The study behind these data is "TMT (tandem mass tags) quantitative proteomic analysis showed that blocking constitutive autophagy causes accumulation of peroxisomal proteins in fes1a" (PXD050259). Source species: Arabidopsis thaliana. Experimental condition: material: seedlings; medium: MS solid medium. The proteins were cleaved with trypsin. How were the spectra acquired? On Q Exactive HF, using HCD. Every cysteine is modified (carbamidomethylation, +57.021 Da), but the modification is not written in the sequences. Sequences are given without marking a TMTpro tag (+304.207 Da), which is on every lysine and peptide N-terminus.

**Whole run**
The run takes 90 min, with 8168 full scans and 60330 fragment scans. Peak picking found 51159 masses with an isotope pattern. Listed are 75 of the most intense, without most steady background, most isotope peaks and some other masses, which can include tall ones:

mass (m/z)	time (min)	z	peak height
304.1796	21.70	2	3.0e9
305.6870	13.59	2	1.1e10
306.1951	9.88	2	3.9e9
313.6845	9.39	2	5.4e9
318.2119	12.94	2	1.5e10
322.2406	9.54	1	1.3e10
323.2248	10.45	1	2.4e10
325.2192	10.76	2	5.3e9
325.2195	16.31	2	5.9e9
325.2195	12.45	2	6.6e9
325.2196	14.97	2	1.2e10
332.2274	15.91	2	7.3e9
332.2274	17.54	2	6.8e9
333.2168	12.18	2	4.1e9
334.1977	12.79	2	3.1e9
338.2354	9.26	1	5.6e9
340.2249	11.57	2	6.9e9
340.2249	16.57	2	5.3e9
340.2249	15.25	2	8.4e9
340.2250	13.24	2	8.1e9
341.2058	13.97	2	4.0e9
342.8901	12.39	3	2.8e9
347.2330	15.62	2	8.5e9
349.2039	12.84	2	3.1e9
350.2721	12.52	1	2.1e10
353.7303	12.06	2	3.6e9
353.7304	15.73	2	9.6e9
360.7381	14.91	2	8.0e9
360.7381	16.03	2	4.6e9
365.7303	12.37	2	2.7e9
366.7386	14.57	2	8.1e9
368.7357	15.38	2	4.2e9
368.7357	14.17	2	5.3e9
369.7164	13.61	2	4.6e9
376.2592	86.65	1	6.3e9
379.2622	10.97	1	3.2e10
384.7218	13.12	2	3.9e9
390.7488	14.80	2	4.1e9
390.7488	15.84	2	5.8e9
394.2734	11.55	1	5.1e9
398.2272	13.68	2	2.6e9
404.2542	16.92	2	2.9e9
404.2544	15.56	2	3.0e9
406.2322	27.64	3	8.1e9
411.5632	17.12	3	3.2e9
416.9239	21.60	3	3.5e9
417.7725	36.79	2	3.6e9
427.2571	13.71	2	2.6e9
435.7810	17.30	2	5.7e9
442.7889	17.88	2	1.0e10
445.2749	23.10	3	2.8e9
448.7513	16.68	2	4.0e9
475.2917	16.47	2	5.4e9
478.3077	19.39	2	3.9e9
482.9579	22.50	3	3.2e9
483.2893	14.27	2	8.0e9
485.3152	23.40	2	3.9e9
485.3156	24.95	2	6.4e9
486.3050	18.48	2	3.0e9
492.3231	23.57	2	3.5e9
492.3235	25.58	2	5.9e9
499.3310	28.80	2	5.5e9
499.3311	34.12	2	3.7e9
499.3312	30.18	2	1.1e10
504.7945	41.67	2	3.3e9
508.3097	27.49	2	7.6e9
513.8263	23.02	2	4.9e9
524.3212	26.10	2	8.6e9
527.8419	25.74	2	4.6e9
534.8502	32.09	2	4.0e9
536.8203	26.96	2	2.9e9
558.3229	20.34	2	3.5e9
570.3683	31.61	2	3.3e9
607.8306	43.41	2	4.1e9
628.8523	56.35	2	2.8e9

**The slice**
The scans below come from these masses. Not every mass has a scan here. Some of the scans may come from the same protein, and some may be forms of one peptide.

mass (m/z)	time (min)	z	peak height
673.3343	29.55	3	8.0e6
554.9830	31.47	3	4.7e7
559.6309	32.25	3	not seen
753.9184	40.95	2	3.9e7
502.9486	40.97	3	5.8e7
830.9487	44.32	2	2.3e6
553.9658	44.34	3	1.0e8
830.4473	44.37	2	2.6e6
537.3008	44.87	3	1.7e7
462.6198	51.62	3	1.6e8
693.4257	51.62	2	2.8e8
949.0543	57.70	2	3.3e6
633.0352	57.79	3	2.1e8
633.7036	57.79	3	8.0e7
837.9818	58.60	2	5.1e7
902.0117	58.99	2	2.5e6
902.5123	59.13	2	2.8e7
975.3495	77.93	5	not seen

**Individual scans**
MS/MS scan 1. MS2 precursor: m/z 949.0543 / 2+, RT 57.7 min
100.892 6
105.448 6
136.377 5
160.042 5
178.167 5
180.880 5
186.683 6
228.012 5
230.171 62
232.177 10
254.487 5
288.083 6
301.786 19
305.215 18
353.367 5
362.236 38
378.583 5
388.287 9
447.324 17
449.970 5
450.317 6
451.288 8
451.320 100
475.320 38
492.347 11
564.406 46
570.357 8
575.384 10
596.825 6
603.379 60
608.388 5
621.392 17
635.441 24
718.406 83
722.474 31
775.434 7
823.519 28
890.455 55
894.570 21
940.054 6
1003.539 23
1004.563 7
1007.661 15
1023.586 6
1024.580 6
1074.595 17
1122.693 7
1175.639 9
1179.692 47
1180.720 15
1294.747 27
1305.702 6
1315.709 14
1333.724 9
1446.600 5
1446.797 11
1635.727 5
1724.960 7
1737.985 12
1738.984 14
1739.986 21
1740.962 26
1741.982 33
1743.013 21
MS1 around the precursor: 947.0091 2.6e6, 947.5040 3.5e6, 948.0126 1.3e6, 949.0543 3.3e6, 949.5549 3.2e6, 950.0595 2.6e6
Sequence: GLQN[Deamidated]GDIATSAIK (high)
Source protein: Ferredoxin-dependent glutamate synthase 1, chloroplastic/mitochondrial (GLU1, Q9ZNZ7)
Assignments:
  451.320 y1
  564.406 y2
  635.441 y3
  722.474 y4
  823.519 y5
  1179.692 y9
  362.236 b1
  475.320 b2
  603.379 b3
  718.406 b4
  775.434 b5
  890.455 b6
  1003.539 b7
  447.324 a2
  575.384 a3
  288.083 internal N[Deamidated]GD
  305.215 tag ion

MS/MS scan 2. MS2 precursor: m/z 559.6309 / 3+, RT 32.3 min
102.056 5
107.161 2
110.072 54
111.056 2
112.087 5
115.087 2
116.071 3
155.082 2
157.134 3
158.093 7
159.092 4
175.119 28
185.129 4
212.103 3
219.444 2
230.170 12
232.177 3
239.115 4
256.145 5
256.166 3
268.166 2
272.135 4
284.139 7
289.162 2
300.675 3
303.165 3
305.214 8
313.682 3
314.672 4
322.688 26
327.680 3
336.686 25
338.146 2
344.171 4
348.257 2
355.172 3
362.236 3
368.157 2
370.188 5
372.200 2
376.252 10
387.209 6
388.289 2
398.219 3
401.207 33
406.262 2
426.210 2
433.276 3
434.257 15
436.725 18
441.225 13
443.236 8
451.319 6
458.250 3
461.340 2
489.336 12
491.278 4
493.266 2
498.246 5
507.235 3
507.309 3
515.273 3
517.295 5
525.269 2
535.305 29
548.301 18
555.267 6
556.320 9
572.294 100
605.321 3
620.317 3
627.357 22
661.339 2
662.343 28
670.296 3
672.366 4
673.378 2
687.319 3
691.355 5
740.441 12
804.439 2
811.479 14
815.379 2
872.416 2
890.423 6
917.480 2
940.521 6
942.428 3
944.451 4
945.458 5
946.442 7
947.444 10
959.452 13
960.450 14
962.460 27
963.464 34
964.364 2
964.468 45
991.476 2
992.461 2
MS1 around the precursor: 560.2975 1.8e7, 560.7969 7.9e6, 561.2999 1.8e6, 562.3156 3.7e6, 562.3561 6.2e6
Sequence: ETHEAIAIAM[Oxidation]NR selected as M+1 (high)
Source protein: Ferredoxin-dependent glutamate synthase 1, chloroplastic/mitochondrial (GLU1, Q9ZNZ7)
Assignments:
  175.119 y1
  289.162 y2
  507.235 y4
  620.317 y5
  691.355 y6
  804.439 y7
  434.257 b1
  535.305 b2
  672.366 b3
  336.686 b3^2
  401.207 b4^2
  436.725 b5^2
  493.266 b6^2
  158.093 y1-17
  272.135 y2-17
  372.200 y3-64
  443.236 y4-64
  556.320 y5-64
  627.357 y6-64
  740.441 y7-64
  811.479 y8-64
  940.521 y9-64
  517.295 b2-18
  327.680 b3-18^2
  406.262 a1
  507.309 a2
  256.166 internal AIA
  338.146 internal HEA
  368.157 internal THE
  102.056 immonium E
  110.072 immonium H
  112.087 immonium R-17
  305.214 tag ion

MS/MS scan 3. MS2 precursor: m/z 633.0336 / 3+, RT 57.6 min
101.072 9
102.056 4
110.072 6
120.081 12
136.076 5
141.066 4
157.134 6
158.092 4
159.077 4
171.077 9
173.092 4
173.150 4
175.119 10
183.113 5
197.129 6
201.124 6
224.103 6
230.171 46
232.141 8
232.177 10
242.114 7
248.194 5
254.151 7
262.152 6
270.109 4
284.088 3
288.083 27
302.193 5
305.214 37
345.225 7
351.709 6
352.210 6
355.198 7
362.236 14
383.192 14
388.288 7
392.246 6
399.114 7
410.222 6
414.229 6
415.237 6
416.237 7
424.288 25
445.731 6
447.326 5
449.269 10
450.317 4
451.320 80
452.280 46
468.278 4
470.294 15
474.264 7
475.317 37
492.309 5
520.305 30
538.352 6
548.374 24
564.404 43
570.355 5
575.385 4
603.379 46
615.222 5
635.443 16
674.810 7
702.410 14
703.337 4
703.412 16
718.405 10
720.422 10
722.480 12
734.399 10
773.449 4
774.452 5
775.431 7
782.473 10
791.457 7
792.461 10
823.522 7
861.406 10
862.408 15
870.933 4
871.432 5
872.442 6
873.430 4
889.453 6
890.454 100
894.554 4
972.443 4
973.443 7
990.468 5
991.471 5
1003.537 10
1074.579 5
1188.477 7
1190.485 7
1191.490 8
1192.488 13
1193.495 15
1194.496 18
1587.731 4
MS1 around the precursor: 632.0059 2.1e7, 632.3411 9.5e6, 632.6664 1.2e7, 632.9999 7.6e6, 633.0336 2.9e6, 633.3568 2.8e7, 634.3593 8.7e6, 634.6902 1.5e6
The same neutral mass as scan 1, in a different charge state and at about the same time. The peaks in common include that scan's b5, b6, b7, y1, y2, y3, y4 and y5.
Sequence: GLQN[Deamidated]GDIATSAIK (high)
Source protein: Ferredoxin-dependent glutamate synthase 1, chloroplastic/mitochondrial (GLU1, Q9ZNZ7)
Assignments:
  451.320 y1
  564.404 y2
  635.443 y3
  722.480 y4
  823.522 y5
  894.554 y6
  362.236 b1
  475.317 b2
  603.379 b3
  718.405 b4
  775.431 b5
  890.454 b6
  1003.537 b7
  1074.579 b8
  872.442 b6-18
  873.430 b6-17
  447.326 a2
  575.385 a3
  288.083 internal N[Deamidated]GD
  101.072 immonium Q
  305.214 tag ion

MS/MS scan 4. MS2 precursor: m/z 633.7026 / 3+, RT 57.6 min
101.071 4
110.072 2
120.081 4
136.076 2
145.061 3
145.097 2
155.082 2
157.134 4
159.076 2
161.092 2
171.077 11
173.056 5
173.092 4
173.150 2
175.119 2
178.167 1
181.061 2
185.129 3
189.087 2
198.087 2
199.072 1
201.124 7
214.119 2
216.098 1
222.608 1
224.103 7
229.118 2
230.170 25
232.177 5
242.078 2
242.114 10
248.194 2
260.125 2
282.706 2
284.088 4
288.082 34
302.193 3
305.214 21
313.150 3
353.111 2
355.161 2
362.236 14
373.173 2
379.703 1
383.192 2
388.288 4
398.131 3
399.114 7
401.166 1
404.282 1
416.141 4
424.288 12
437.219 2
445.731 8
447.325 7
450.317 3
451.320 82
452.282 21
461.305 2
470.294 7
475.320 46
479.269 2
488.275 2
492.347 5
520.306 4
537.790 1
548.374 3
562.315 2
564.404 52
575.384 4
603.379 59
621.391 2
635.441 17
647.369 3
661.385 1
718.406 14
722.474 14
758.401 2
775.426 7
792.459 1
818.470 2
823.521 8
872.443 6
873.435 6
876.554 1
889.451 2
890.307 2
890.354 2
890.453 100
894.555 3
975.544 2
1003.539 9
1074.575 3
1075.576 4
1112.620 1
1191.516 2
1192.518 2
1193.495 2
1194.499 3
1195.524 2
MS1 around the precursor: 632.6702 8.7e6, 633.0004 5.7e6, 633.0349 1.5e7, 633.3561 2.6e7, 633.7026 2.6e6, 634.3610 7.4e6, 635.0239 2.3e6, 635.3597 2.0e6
Sequence: GLQN[Deamidated]GDIATSAIK selected as M+2 (fairly high)
Source protein: Ferredoxin-dependent glutamate synthase 1, chloroplastic/mitochondrial (GLU1, Q9ZNZ7)
Assignments:
  451.320 y1
  564.404 y2
  282.706 y2^2
  635.441 y3
  722.474 y4
  823.521 y5
  894.555 y6
  362.236 b1
  475.320 b2
  603.379 b3
  718.406 b4
  775.426 b5
  890.453 b6
  1003.539 b7
  1074.575 b8
  876.554 y6-18
  758.401 b5-17
  872.443 b6-18
  873.435 b6-17
  447.325 a2
  575.384 a3
  975.544 a7
  145.061 internal N[Deamidated]G-28
  145.097 internal AT-28
  155.082 internal AT-18
  157.134 internal IA-28
  159.076 internal SA
  161.092 internal TS-28
  171.077 internal TS-18
  173.056 internal N[Deamidated]G
  173.092 internal AT
  185.129 internal IA
  189.087 internal TS
  201.124 internal DI-28
  229.118 internal DI
  242.114 internal ATS-18
  260.125 internal ATS
  288.082 internal N[Deamidated]GD
  401.166 internal N[Deamidated]GDI
  416.141 internal QN[Deamidated]GD
  101.071 immonium Q
  305.214 tag ion
  1075.576 b8+i

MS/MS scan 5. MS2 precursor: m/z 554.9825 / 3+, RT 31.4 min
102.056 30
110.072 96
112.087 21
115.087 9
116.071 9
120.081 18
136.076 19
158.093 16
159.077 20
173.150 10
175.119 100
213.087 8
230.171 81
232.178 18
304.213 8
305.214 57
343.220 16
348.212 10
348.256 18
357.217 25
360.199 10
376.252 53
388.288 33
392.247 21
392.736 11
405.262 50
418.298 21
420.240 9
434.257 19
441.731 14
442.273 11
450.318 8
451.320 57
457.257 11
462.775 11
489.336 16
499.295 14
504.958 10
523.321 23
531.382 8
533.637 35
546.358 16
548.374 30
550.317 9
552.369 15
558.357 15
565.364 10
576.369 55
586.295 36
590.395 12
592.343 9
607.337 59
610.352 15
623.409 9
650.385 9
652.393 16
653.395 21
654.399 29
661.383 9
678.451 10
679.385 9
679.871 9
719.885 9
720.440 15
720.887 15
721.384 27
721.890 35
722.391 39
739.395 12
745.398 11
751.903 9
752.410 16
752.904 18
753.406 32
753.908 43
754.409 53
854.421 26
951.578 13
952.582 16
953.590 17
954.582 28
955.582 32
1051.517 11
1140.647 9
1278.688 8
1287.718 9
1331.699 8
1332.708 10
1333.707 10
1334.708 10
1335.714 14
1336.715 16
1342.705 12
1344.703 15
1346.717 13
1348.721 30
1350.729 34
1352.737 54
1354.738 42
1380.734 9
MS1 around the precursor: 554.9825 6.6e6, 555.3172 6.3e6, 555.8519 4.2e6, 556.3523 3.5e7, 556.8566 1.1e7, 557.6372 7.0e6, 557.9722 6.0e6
Sequence: AFSEDTTKR (high)
Source protein: Ferredoxin-dependent glutamate synthase 1, chloroplastic/mitochondrial (GLU1, Q9ZNZ7)
Assignments:
  175.119 y1
  304.213 y2^2
  405.262 y4^2
  462.775 y5^2
  376.252 b1
  523.321 b2
  610.352 b3
  739.395 b4
  854.421 b5
  158.093 y1-17
  590.395 y2-17
  592.343 b3-18
  721.384 b4-18
  348.256 a1
  102.056 immonium E
  112.087 immonium R-17
  120.081 immonium F
  305.214 tag ion

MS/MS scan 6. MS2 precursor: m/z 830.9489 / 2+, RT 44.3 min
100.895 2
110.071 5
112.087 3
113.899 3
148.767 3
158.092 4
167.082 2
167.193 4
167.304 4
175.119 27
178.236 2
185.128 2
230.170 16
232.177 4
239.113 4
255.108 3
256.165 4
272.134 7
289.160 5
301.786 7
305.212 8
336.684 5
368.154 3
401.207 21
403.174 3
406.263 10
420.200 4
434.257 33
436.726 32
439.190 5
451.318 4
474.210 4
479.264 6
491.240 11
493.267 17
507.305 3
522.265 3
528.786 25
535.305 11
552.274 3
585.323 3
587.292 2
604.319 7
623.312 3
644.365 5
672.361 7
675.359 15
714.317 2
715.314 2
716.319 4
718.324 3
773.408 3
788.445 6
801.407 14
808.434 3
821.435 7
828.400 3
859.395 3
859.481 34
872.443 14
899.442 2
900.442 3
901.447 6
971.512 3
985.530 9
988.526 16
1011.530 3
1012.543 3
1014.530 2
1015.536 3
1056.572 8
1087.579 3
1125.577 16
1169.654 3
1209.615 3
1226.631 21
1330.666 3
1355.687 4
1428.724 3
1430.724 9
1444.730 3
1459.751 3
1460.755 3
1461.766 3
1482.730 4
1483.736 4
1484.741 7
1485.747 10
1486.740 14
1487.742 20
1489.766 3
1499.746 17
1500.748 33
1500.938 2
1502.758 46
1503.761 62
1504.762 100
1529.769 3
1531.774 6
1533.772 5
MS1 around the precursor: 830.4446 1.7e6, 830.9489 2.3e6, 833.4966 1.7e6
Sequence: ETHEAIAIAMNR selected as M+1 (high)
Source protein: Ferredoxin-dependent glutamate synthase 1, chloroplastic/mitochondrial (GLU1, Q9ZNZ7)
Assignments:
  175.119 y1
  289.160 y2
  420.200 y3
  491.240 y4
  604.319 y5
  675.359 y6
  788.445 y7
  859.481 y8
  988.526 y9
  1125.577 y10
  1226.631 y11
  434.257 b1
  535.305 b2
  672.361 b3
  801.407 b4
  872.443 b5
  985.530 b6
  493.267 b6^2
  1056.572 b7
  528.786 b7^2
  1169.654 b8
  585.323 b8^2
  158.092 y1-17
  272.134 y2-17
  403.174 y3-17
  474.210 y4-17
  587.292 y5-17
  1209.615 y11-17
  406.263 a1
  507.305 a2
  644.365 a3
  773.408 a4
  821.435 prec-18^2
  256.165 internal AIA
  368.154 internal THE
  439.190 internal THEA
  110.071 immonium H
  112.087 immonium R-17
  305.212 tag ion

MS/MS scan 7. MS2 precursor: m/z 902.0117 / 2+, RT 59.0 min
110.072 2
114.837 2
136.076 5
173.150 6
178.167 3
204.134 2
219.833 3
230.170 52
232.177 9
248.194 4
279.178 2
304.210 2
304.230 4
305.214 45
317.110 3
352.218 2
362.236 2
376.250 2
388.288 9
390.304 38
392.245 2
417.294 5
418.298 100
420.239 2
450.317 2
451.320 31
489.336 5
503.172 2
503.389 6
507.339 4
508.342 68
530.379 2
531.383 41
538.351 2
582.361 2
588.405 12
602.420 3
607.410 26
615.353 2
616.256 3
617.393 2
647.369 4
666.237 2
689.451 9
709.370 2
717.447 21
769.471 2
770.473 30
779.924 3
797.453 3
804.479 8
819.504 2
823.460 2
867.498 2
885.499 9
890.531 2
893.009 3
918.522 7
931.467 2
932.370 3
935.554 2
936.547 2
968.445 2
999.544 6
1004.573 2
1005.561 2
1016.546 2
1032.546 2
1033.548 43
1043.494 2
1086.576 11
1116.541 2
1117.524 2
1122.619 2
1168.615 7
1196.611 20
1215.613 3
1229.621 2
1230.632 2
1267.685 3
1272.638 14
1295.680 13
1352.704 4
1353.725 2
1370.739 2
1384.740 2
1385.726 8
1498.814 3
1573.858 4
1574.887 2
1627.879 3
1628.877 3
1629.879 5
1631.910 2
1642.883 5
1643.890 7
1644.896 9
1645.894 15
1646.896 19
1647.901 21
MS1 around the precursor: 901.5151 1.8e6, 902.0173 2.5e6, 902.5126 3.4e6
Sequence: LIGESNDYVGK (high)
Source protein: Ferredoxin-dependent glutamate synthase 1, chloroplastic/mitochondrial (GLU1, Q9ZNZ7)
Assignments:
  451.320 y1
  508.342 y2
  607.410 y3
  770.473 y4
  885.499 y5
  999.544 y6
  1086.576 y7
  1215.613 y8
  1272.638 y9
  1385.726 y10
  418.298 b1
  531.383 b2
  588.405 b3
  717.447 b4
  804.479 b5
  918.522 b6
  1033.548 b7
  1196.611 b8
  1295.680 b9
  1352.704 b10
  390.304 a1
  503.389 a2
  689.451 a4
  890.531 a6
  1168.615 a8
  1267.685 a9
  893.009 prec-18^2
  317.110 internal SND
  136.076 immonium Y
  305.214 tag ion

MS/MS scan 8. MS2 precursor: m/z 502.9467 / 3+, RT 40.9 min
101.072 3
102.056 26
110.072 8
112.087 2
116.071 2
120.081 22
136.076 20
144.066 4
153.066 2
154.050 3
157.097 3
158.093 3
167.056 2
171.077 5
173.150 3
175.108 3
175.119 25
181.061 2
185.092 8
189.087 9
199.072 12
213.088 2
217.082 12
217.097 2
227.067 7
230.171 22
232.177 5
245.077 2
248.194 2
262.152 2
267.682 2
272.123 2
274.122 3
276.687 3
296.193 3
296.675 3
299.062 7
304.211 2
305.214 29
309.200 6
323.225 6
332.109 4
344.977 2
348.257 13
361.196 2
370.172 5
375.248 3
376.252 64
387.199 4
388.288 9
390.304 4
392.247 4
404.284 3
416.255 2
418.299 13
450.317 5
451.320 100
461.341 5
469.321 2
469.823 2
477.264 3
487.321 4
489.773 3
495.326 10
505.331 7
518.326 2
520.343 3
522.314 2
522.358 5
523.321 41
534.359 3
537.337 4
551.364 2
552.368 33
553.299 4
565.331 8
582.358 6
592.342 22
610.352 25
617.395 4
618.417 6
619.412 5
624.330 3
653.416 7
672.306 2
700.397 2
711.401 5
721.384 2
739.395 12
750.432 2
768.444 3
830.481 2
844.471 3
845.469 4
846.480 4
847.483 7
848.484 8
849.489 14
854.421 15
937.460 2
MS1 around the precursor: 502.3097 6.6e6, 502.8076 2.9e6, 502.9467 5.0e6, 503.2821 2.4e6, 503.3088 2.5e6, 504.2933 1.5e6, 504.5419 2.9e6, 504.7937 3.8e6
Relative to scan 5, this peptide measures about 156.11 Da lighter. Recurring here: that scan's b1, b2, b3, b4 and b5.
Sequence: AFSEDTTK (high)
Source protein: Ferredoxin-dependent glutamate synthase 1, chloroplastic/mitochondrial (GLU1, Q9ZNZ7)
Assignments:
  451.320 y1
  552.368 y2
  276.687 y2^2
  653.416 y3
  768.444 y4
  376.252 b1
  523.321 b2
  610.352 b3
  739.395 b4
  854.421 b5
  534.359 y2-18
  267.682 y2-18^2
  750.432 y4-18
  592.342 b3-18
  721.384 b4-18
  937.460 b6-18
  348.257 a1
  495.326 a2
  582.358 a3
  711.401 a4
  189.087 internal SE-28
  199.072 internal SE-18
  217.082 internal SE
  227.067 internal ED-18
  245.077 internal ED
  332.109 internal SED
  102.056 immonium E
  120.081 immonium F
  305.214 tag ion

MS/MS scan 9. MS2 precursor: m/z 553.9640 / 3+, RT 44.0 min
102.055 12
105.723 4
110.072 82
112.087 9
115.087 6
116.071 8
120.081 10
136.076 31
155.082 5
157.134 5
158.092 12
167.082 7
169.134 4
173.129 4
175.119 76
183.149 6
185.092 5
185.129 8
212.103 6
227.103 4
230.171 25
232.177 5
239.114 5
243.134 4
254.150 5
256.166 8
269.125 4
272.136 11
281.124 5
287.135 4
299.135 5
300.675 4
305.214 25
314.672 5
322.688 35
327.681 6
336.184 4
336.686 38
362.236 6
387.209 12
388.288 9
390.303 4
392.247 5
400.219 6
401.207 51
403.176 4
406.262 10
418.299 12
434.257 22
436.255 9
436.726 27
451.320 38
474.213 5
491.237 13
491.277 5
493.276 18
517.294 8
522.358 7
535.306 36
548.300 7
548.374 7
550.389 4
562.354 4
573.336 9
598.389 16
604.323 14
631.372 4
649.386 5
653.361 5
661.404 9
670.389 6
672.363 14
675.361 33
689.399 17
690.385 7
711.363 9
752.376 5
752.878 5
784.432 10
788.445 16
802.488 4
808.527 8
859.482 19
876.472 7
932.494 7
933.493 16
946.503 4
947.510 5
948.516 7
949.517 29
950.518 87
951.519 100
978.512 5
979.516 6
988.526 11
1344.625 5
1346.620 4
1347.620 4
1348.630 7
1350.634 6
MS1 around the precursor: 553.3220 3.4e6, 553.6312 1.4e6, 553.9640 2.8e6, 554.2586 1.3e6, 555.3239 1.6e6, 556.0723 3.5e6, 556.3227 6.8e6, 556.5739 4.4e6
Sequence: ETHEAIAIAMNR (high)
Source protein: Ferredoxin-dependent glutamate synthase 1, chloroplastic/mitochondrial (GLU1, Q9ZNZ7)
Assignments:
  175.119 y1
  491.237 y4
  604.323 y5
  675.361 y6
  788.445 y7
  859.482 y8
  988.526 y9
  434.257 b1
  535.306 b2
  672.363 b3
  336.686 b3^2
  401.207 b4^2
  436.726 b5^2
  158.092 y1-17
  272.136 y2-17
  403.176 y3-17
  474.213 y4-17
  517.294 b2-18
  327.681 b3-18^2
  406.262 a1
  256.166 internal AIA
  387.209 internal AIAM
  102.055 immonium E
  110.072 immonium H
  112.087 immonium R-17
  305.214 tag ion

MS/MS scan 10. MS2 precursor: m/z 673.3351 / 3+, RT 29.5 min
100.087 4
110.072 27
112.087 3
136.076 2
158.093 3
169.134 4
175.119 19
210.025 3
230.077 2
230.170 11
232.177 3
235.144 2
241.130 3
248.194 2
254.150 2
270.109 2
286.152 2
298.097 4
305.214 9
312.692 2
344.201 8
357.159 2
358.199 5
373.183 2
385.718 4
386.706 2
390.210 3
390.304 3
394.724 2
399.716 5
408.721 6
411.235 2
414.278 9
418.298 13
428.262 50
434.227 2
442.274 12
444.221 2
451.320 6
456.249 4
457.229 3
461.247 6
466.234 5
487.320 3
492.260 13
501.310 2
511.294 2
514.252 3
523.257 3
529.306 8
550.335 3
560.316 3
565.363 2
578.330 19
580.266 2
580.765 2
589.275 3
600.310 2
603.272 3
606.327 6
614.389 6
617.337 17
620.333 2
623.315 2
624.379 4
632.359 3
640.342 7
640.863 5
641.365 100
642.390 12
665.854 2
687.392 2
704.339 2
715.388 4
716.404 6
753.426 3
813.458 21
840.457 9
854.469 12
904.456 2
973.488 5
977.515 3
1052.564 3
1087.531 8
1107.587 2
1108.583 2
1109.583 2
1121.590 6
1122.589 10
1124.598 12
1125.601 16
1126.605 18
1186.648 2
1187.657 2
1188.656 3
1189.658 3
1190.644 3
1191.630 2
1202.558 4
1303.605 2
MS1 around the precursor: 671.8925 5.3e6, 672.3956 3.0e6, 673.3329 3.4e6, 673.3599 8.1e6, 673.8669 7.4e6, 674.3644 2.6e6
Sequence: ICHTN[Deamidated]NCPVGVASQR (high)
Source protein: Ferredoxin-dependent glutamate synthase 1, chloroplastic/mitochondrial (GLU1, Q9ZNZ7) (or a close relative)
Assignments:
  175.119 y1
  390.210 y3
  461.247 y4
  560.316 y5
  617.337 y6
  716.404 y7
  813.458 y8
  973.488 y9
  1087.531 y10
  1202.558 y11
  1303.605 y12
  418.298 b1
  578.330 b2
  715.388 b3
  358.199 b3^2
  408.721 b4^2
  466.234 b5^2
  523.257 b6^2
  603.272 b7^2
  158.093 y1-17
  286.152 y2-17
  373.183 y3-17
  444.221 y4-17
  600.310 y6-17
  399.716 b4-18^2
  457.229 b5-18^2
  514.252 b6-18^2
  390.304 a1
  550.335 a2
  687.392 a3
  254.150 internal PVG
  357.159 internal CPV
  110.072 immonium H
  112.087 immonium R-17
  305.214 tag ion

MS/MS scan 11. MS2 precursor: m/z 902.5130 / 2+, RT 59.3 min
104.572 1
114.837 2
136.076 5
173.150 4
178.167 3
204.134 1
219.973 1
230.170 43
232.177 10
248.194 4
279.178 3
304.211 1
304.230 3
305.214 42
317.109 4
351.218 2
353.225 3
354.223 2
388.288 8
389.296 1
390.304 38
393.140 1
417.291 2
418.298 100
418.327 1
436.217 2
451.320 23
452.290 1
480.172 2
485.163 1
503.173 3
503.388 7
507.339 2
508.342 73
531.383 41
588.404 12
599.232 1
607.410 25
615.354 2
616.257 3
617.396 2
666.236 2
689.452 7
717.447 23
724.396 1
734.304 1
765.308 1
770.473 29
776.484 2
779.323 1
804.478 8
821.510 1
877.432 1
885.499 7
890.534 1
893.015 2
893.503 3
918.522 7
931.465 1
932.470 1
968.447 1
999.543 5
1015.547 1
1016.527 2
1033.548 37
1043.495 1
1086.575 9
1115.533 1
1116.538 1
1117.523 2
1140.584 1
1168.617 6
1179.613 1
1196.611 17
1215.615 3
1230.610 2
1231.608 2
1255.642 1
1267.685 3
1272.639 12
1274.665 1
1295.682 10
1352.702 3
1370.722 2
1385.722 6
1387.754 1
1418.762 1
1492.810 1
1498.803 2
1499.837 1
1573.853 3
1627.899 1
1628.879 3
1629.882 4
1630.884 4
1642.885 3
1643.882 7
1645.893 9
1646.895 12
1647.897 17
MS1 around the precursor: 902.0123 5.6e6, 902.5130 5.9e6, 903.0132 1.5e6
Sequence: LIGESNDYVGK selected as M+1 (high)
Source protein: Ferredoxin-dependent glutamate synthase 1, chloroplastic/mitochondrial (GLU1, Q9ZNZ7)
Assignments:
  451.320 y1
  508.342 y2
  607.410 y3
  770.473 y4
  885.499 y5
  999.543 y6
  1086.575 y7
  1215.615 y8
  1272.639 y9
  1385.722 y10
  418.298 b1
  531.383 b2
  588.404 b3
  717.447 b4
  804.478 b5
  918.522 b6
  1033.548 b7
  1196.611 b8
  1295.682 b9
  1352.702 b10
  1015.547 b7-18
  1016.527 b7-17
  390.304 a1
  503.388 a2
  689.452 a4
  776.484 a5
  1168.617 a8
  1267.685 a9
  893.503 prec-17^2
  317.109 internal SND
  393.140 internal NDY
  480.172 internal SNDY
  136.076 immonium Y
  305.214 tag ion

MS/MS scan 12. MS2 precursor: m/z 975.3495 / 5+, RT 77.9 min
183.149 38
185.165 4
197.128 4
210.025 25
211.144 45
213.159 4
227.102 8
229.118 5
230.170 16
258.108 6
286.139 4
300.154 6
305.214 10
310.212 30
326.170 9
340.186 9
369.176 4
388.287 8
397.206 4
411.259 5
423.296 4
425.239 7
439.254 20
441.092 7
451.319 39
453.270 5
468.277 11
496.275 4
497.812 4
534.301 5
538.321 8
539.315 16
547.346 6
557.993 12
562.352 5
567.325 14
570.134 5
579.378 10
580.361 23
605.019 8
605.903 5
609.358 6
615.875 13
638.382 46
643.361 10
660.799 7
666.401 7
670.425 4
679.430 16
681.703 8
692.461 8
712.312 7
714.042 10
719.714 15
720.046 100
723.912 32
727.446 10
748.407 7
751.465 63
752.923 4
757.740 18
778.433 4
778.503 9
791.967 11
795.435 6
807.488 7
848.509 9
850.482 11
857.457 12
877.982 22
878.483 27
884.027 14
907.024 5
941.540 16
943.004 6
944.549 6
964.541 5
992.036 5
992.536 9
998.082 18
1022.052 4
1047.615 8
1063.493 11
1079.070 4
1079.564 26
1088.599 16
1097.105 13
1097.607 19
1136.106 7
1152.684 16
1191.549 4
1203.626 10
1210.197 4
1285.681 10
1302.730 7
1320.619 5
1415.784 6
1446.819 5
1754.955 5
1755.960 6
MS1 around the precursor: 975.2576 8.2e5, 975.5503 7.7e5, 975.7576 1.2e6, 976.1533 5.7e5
Sequence: KQEVHTNGPVLDDDILADPLVIDAIENEKVVEK (low) / KQEVHTNGPVLDDDIIADPLVIDAIENEKVVEK (low)
These differ only by I and L, which have the same mass.
Source protein: Ferredoxin-dependent glutamate synthase 1, chloroplastic/mitochondrial (GLU1, Q9ZNZ7)
Assignments for the first candidate:
  451.319 y1
  580.361 y2
  679.430 y3
  778.503 y4
  605.903 y5^2
  670.425 y6^2
  727.446 y7^2
  791.967 y8^2
  848.509 y9^2
  884.027 y10^2
  941.540 y11^2
  998.082 y12^2
  1047.615 y13^2
  1152.684 y15^2
  1210.197 y16^2
  944.549 y20^3
  497.812 b3^2
  547.346 b4^2
  615.875 b5^2
  666.401 b6^2
  1079.070 b14^2
  719.714 b14^3
  1097.607 b25^3
  562.352 y2-18
  300.154 internal LAD
  310.212 internal PVL
  326.170 internal DPL
  397.206 internal LADP
  423.296 internal PLVI
  425.239 internal PVLD
  538.321 internal PLVID
  609.358 internal PLVIDA
  305.214 tag ion

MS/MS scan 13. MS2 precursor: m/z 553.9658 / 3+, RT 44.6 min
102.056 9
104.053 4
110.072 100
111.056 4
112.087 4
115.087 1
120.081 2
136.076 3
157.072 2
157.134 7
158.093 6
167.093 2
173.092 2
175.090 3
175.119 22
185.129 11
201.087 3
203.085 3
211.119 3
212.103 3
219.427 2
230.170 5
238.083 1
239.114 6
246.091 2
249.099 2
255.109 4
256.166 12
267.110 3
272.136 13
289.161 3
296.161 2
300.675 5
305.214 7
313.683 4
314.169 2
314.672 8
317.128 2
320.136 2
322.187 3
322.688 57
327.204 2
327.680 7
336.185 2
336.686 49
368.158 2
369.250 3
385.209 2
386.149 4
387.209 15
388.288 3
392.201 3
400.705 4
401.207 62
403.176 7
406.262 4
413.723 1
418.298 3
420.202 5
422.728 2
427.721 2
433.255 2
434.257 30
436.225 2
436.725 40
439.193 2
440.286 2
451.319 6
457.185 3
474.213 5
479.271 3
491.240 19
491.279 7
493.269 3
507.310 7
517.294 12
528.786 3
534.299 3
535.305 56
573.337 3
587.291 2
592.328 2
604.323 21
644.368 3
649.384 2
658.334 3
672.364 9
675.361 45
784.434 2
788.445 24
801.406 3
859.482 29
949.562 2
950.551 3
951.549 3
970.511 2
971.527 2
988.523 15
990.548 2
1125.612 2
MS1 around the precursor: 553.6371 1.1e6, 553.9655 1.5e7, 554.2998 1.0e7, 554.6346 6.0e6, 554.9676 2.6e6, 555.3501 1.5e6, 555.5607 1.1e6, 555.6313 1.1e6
The same precursor as scan 9. Recurring here: that scan's b5^2, y1, y4, y5, y6, y7, y8 and y9.
Sequence: ETHEAIAIAMNR (high)
Source protein: Ferredoxin-dependent glutamate synthase 1, chloroplastic/mitochondrial (GLU1, Q9ZNZ7)
Assignments:
  175.119 y1
  289.161 y2
  420.202 y3
  491.240 y4
  604.323 y5
  675.361 y6
  788.445 y7
  859.482 y8
  988.523 y9
  434.257 b1
  535.305 b2
  672.364 b3
  336.686 b3^2
  801.406 b4
  401.207 b4^2
  436.725 b5^2
  493.269 b6^2
  528.786 b7^2
  158.093 y1-17
  272.136 y2-17
  403.176 y3-17
  474.213 y4-17
  658.334 y6-17
  970.511 y9-18
  517.294 b2-18
  327.680 b3-18^2
  392.201 b4-18^2
  427.721 b5-18^2
  406.262 a1
  507.310 a2
  644.368 a3
  157.134 internal AI-28
  173.092 internal EA-28
  175.090 internal AM-28
  185.129 internal AI
  201.087 internal EA
  203.085 internal AM
  211.119 internal TH-28
  239.114 internal TH
  246.091 internal MN
  249.099 internal HE-18
  256.166 internal AIA
  267.110 internal HE
  296.161 internal EAI-18
  314.169 internal EAI
  317.128 internal AMN
  368.158 internal THE
  369.250 internal AIAI
  385.209 internal EAIA
  387.209 internal AIAM
  439.193 internal THEA
  102.056 immonium E
  104.053 immonium M
  110.072 immonium H
  112.087 immonium R-17
  305.214 tag ion

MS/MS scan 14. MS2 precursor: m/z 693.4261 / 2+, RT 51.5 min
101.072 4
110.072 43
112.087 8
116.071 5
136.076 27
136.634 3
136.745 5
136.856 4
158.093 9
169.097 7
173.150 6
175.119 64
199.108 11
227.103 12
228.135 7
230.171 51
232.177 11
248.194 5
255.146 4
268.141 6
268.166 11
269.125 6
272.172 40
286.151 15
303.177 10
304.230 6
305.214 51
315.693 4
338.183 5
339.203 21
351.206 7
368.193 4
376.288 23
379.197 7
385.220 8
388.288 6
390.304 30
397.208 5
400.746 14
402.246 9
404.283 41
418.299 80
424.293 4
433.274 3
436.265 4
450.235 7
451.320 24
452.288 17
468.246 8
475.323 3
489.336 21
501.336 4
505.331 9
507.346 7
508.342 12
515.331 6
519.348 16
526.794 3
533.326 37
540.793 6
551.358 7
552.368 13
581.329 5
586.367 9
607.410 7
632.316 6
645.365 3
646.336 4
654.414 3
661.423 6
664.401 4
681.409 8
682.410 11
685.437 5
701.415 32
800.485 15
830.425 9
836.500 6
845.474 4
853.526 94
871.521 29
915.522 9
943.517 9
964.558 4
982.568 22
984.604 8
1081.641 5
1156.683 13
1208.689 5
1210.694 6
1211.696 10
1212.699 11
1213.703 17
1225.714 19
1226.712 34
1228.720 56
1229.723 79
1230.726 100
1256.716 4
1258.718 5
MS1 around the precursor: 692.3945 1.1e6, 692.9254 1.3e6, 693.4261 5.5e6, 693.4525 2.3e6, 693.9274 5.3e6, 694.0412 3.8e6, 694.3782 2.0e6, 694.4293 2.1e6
Sequence: VEPAVAIVQR (high)
Source protein: Ferredoxin-dependent glutamate synthase 1, chloroplastic/mitochondrial (GLU1, Q9ZNZ7)
Assignments:
  175.119 y1
  303.177 y2
  402.246 y3
  515.331 y4
  586.367 y5
  685.437 y6
  853.526 y8
  982.568 y9
  404.283 b1
  533.326 b2
  701.415 b4
  800.485 b5
  871.521 b6
  984.604 b7
  158.093 y1-17
  286.151 y2-17
  385.220 y3-17
  836.500 y8-17
  964.558 y9-18
  376.288 a1
  505.331 a2
  268.166 internal PAV
  339.203 internal PAVA
  397.208 internal EPAV
  452.288 internal PAVAI
  551.358 internal PAVAIV
  101.072 immonium Q
  112.087 immonium R-17
  305.214 tag ion

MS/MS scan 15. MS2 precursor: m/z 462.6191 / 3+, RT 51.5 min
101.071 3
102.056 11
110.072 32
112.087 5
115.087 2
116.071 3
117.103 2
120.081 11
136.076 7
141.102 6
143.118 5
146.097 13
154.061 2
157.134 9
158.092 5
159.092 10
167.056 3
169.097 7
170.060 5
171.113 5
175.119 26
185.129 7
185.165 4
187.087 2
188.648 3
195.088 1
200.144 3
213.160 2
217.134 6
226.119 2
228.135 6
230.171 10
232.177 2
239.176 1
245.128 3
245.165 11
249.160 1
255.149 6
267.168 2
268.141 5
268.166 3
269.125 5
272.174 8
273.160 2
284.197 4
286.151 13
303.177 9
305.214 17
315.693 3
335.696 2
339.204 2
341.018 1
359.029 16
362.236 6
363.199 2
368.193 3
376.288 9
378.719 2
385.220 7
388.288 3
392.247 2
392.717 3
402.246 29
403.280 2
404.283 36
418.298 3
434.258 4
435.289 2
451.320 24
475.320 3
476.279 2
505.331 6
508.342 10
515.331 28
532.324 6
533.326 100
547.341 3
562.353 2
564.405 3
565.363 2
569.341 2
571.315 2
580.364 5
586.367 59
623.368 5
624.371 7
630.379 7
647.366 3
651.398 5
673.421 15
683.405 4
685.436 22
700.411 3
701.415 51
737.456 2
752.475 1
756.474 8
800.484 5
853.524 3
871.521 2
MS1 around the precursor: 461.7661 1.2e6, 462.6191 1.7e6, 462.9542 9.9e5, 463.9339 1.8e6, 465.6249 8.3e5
Same neutral mass as scan 14, at another charge and at about the same time. Shared peaks include that scan's b6, y1, y2, y3, y4, y5, y6 and y8.
Sequence: VEPAVAIVQR (high)
Source protein: Ferredoxin-dependent glutamate synthase 1, chloroplastic/mitochondrial (GLU1, Q9ZNZ7)
Assignments:
  175.119 y1
  303.177 y2
  402.246 y3
  515.331 y4
  586.367 y5
  685.436 y6
  756.474 y7
  853.524 y8
  404.283 b1
  533.326 b2
  630.379 b3
  701.415 b4
  800.484 b5
  871.521 b6
  158.092 y1-17
  286.151 y2-17
  385.220 y3-17
  569.341 y5-17
  683.405 b4-18
  376.288 a1
  505.331 a2
  673.421 a4
  141.102 internal PA-28
  143.118 internal AV-28
  157.134 internal AI-28
  169.097 internal PA
  171.113 internal AV
  185.129 internal AI
  185.165 internal IV-28
  213.160 internal IV
  228.135 internal VQ
  268.166 internal PAV
  284.197 internal VAI
  339.204 internal PAVA
  101.071 immonium Q
  102.056 immonium E
  112.087 immonium R-17
  305.214 tag ion

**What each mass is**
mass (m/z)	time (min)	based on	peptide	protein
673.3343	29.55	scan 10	ICHTN[Deamidated]NCPVGVASQR	GLU1 (or a close relative)
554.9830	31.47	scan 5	AFSEDTTKR	GLU1
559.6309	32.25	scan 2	ETHEAIAIAM[Oxidation]NR selected as M+1	GLU1
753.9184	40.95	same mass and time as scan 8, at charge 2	AFSEDTTK	GLU1
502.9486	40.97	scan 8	AFSEDTTK	GLU1
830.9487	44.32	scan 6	ETHEAIAIAMNR selected as M+1	GLU1
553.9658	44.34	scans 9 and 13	ETHEAIAIAMNR	GLU1
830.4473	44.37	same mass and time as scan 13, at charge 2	ETHEAIAIAMNR	GLU1
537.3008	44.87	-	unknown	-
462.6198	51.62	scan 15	VEPAVAIVQR	GLU1
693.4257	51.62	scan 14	VEPAVAIVQR	GLU1
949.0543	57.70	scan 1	GLQN[Deamidated]GDIATSAIK	GLU1
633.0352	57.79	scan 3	GLQN[Deamidated]GDIATSAIK	GLU1
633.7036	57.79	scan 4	GLQN[Deamidated]GDIATSAIK selected as M+2	GLU1
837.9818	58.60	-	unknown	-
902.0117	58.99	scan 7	LIGESNDYVGK	GLU1
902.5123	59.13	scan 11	LIGESNDYVGK selected as M+1	GLU1
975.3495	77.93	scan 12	KQEVHTNGPVLDDDILADPLVIDAIENEKVVEK (I or L uncertain)	GLU1

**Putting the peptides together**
- Scans 1, 2, 3, 4, 5, 6, 7, 8, 9, 10, 11, 12, 13, 14 and 15: 8 peptides of Ferredoxin-dependent glutamate synthase 1, chloroplastic/mitochondrial (GLU1, Q9ZNZ7). These scans cover residues 882-890, 961-970, 984-995, 1031-1043, 1242-1256, 1337-1369 and 1425-1435 of its 1622 residues. 1 of the peptides could also come from a close relative.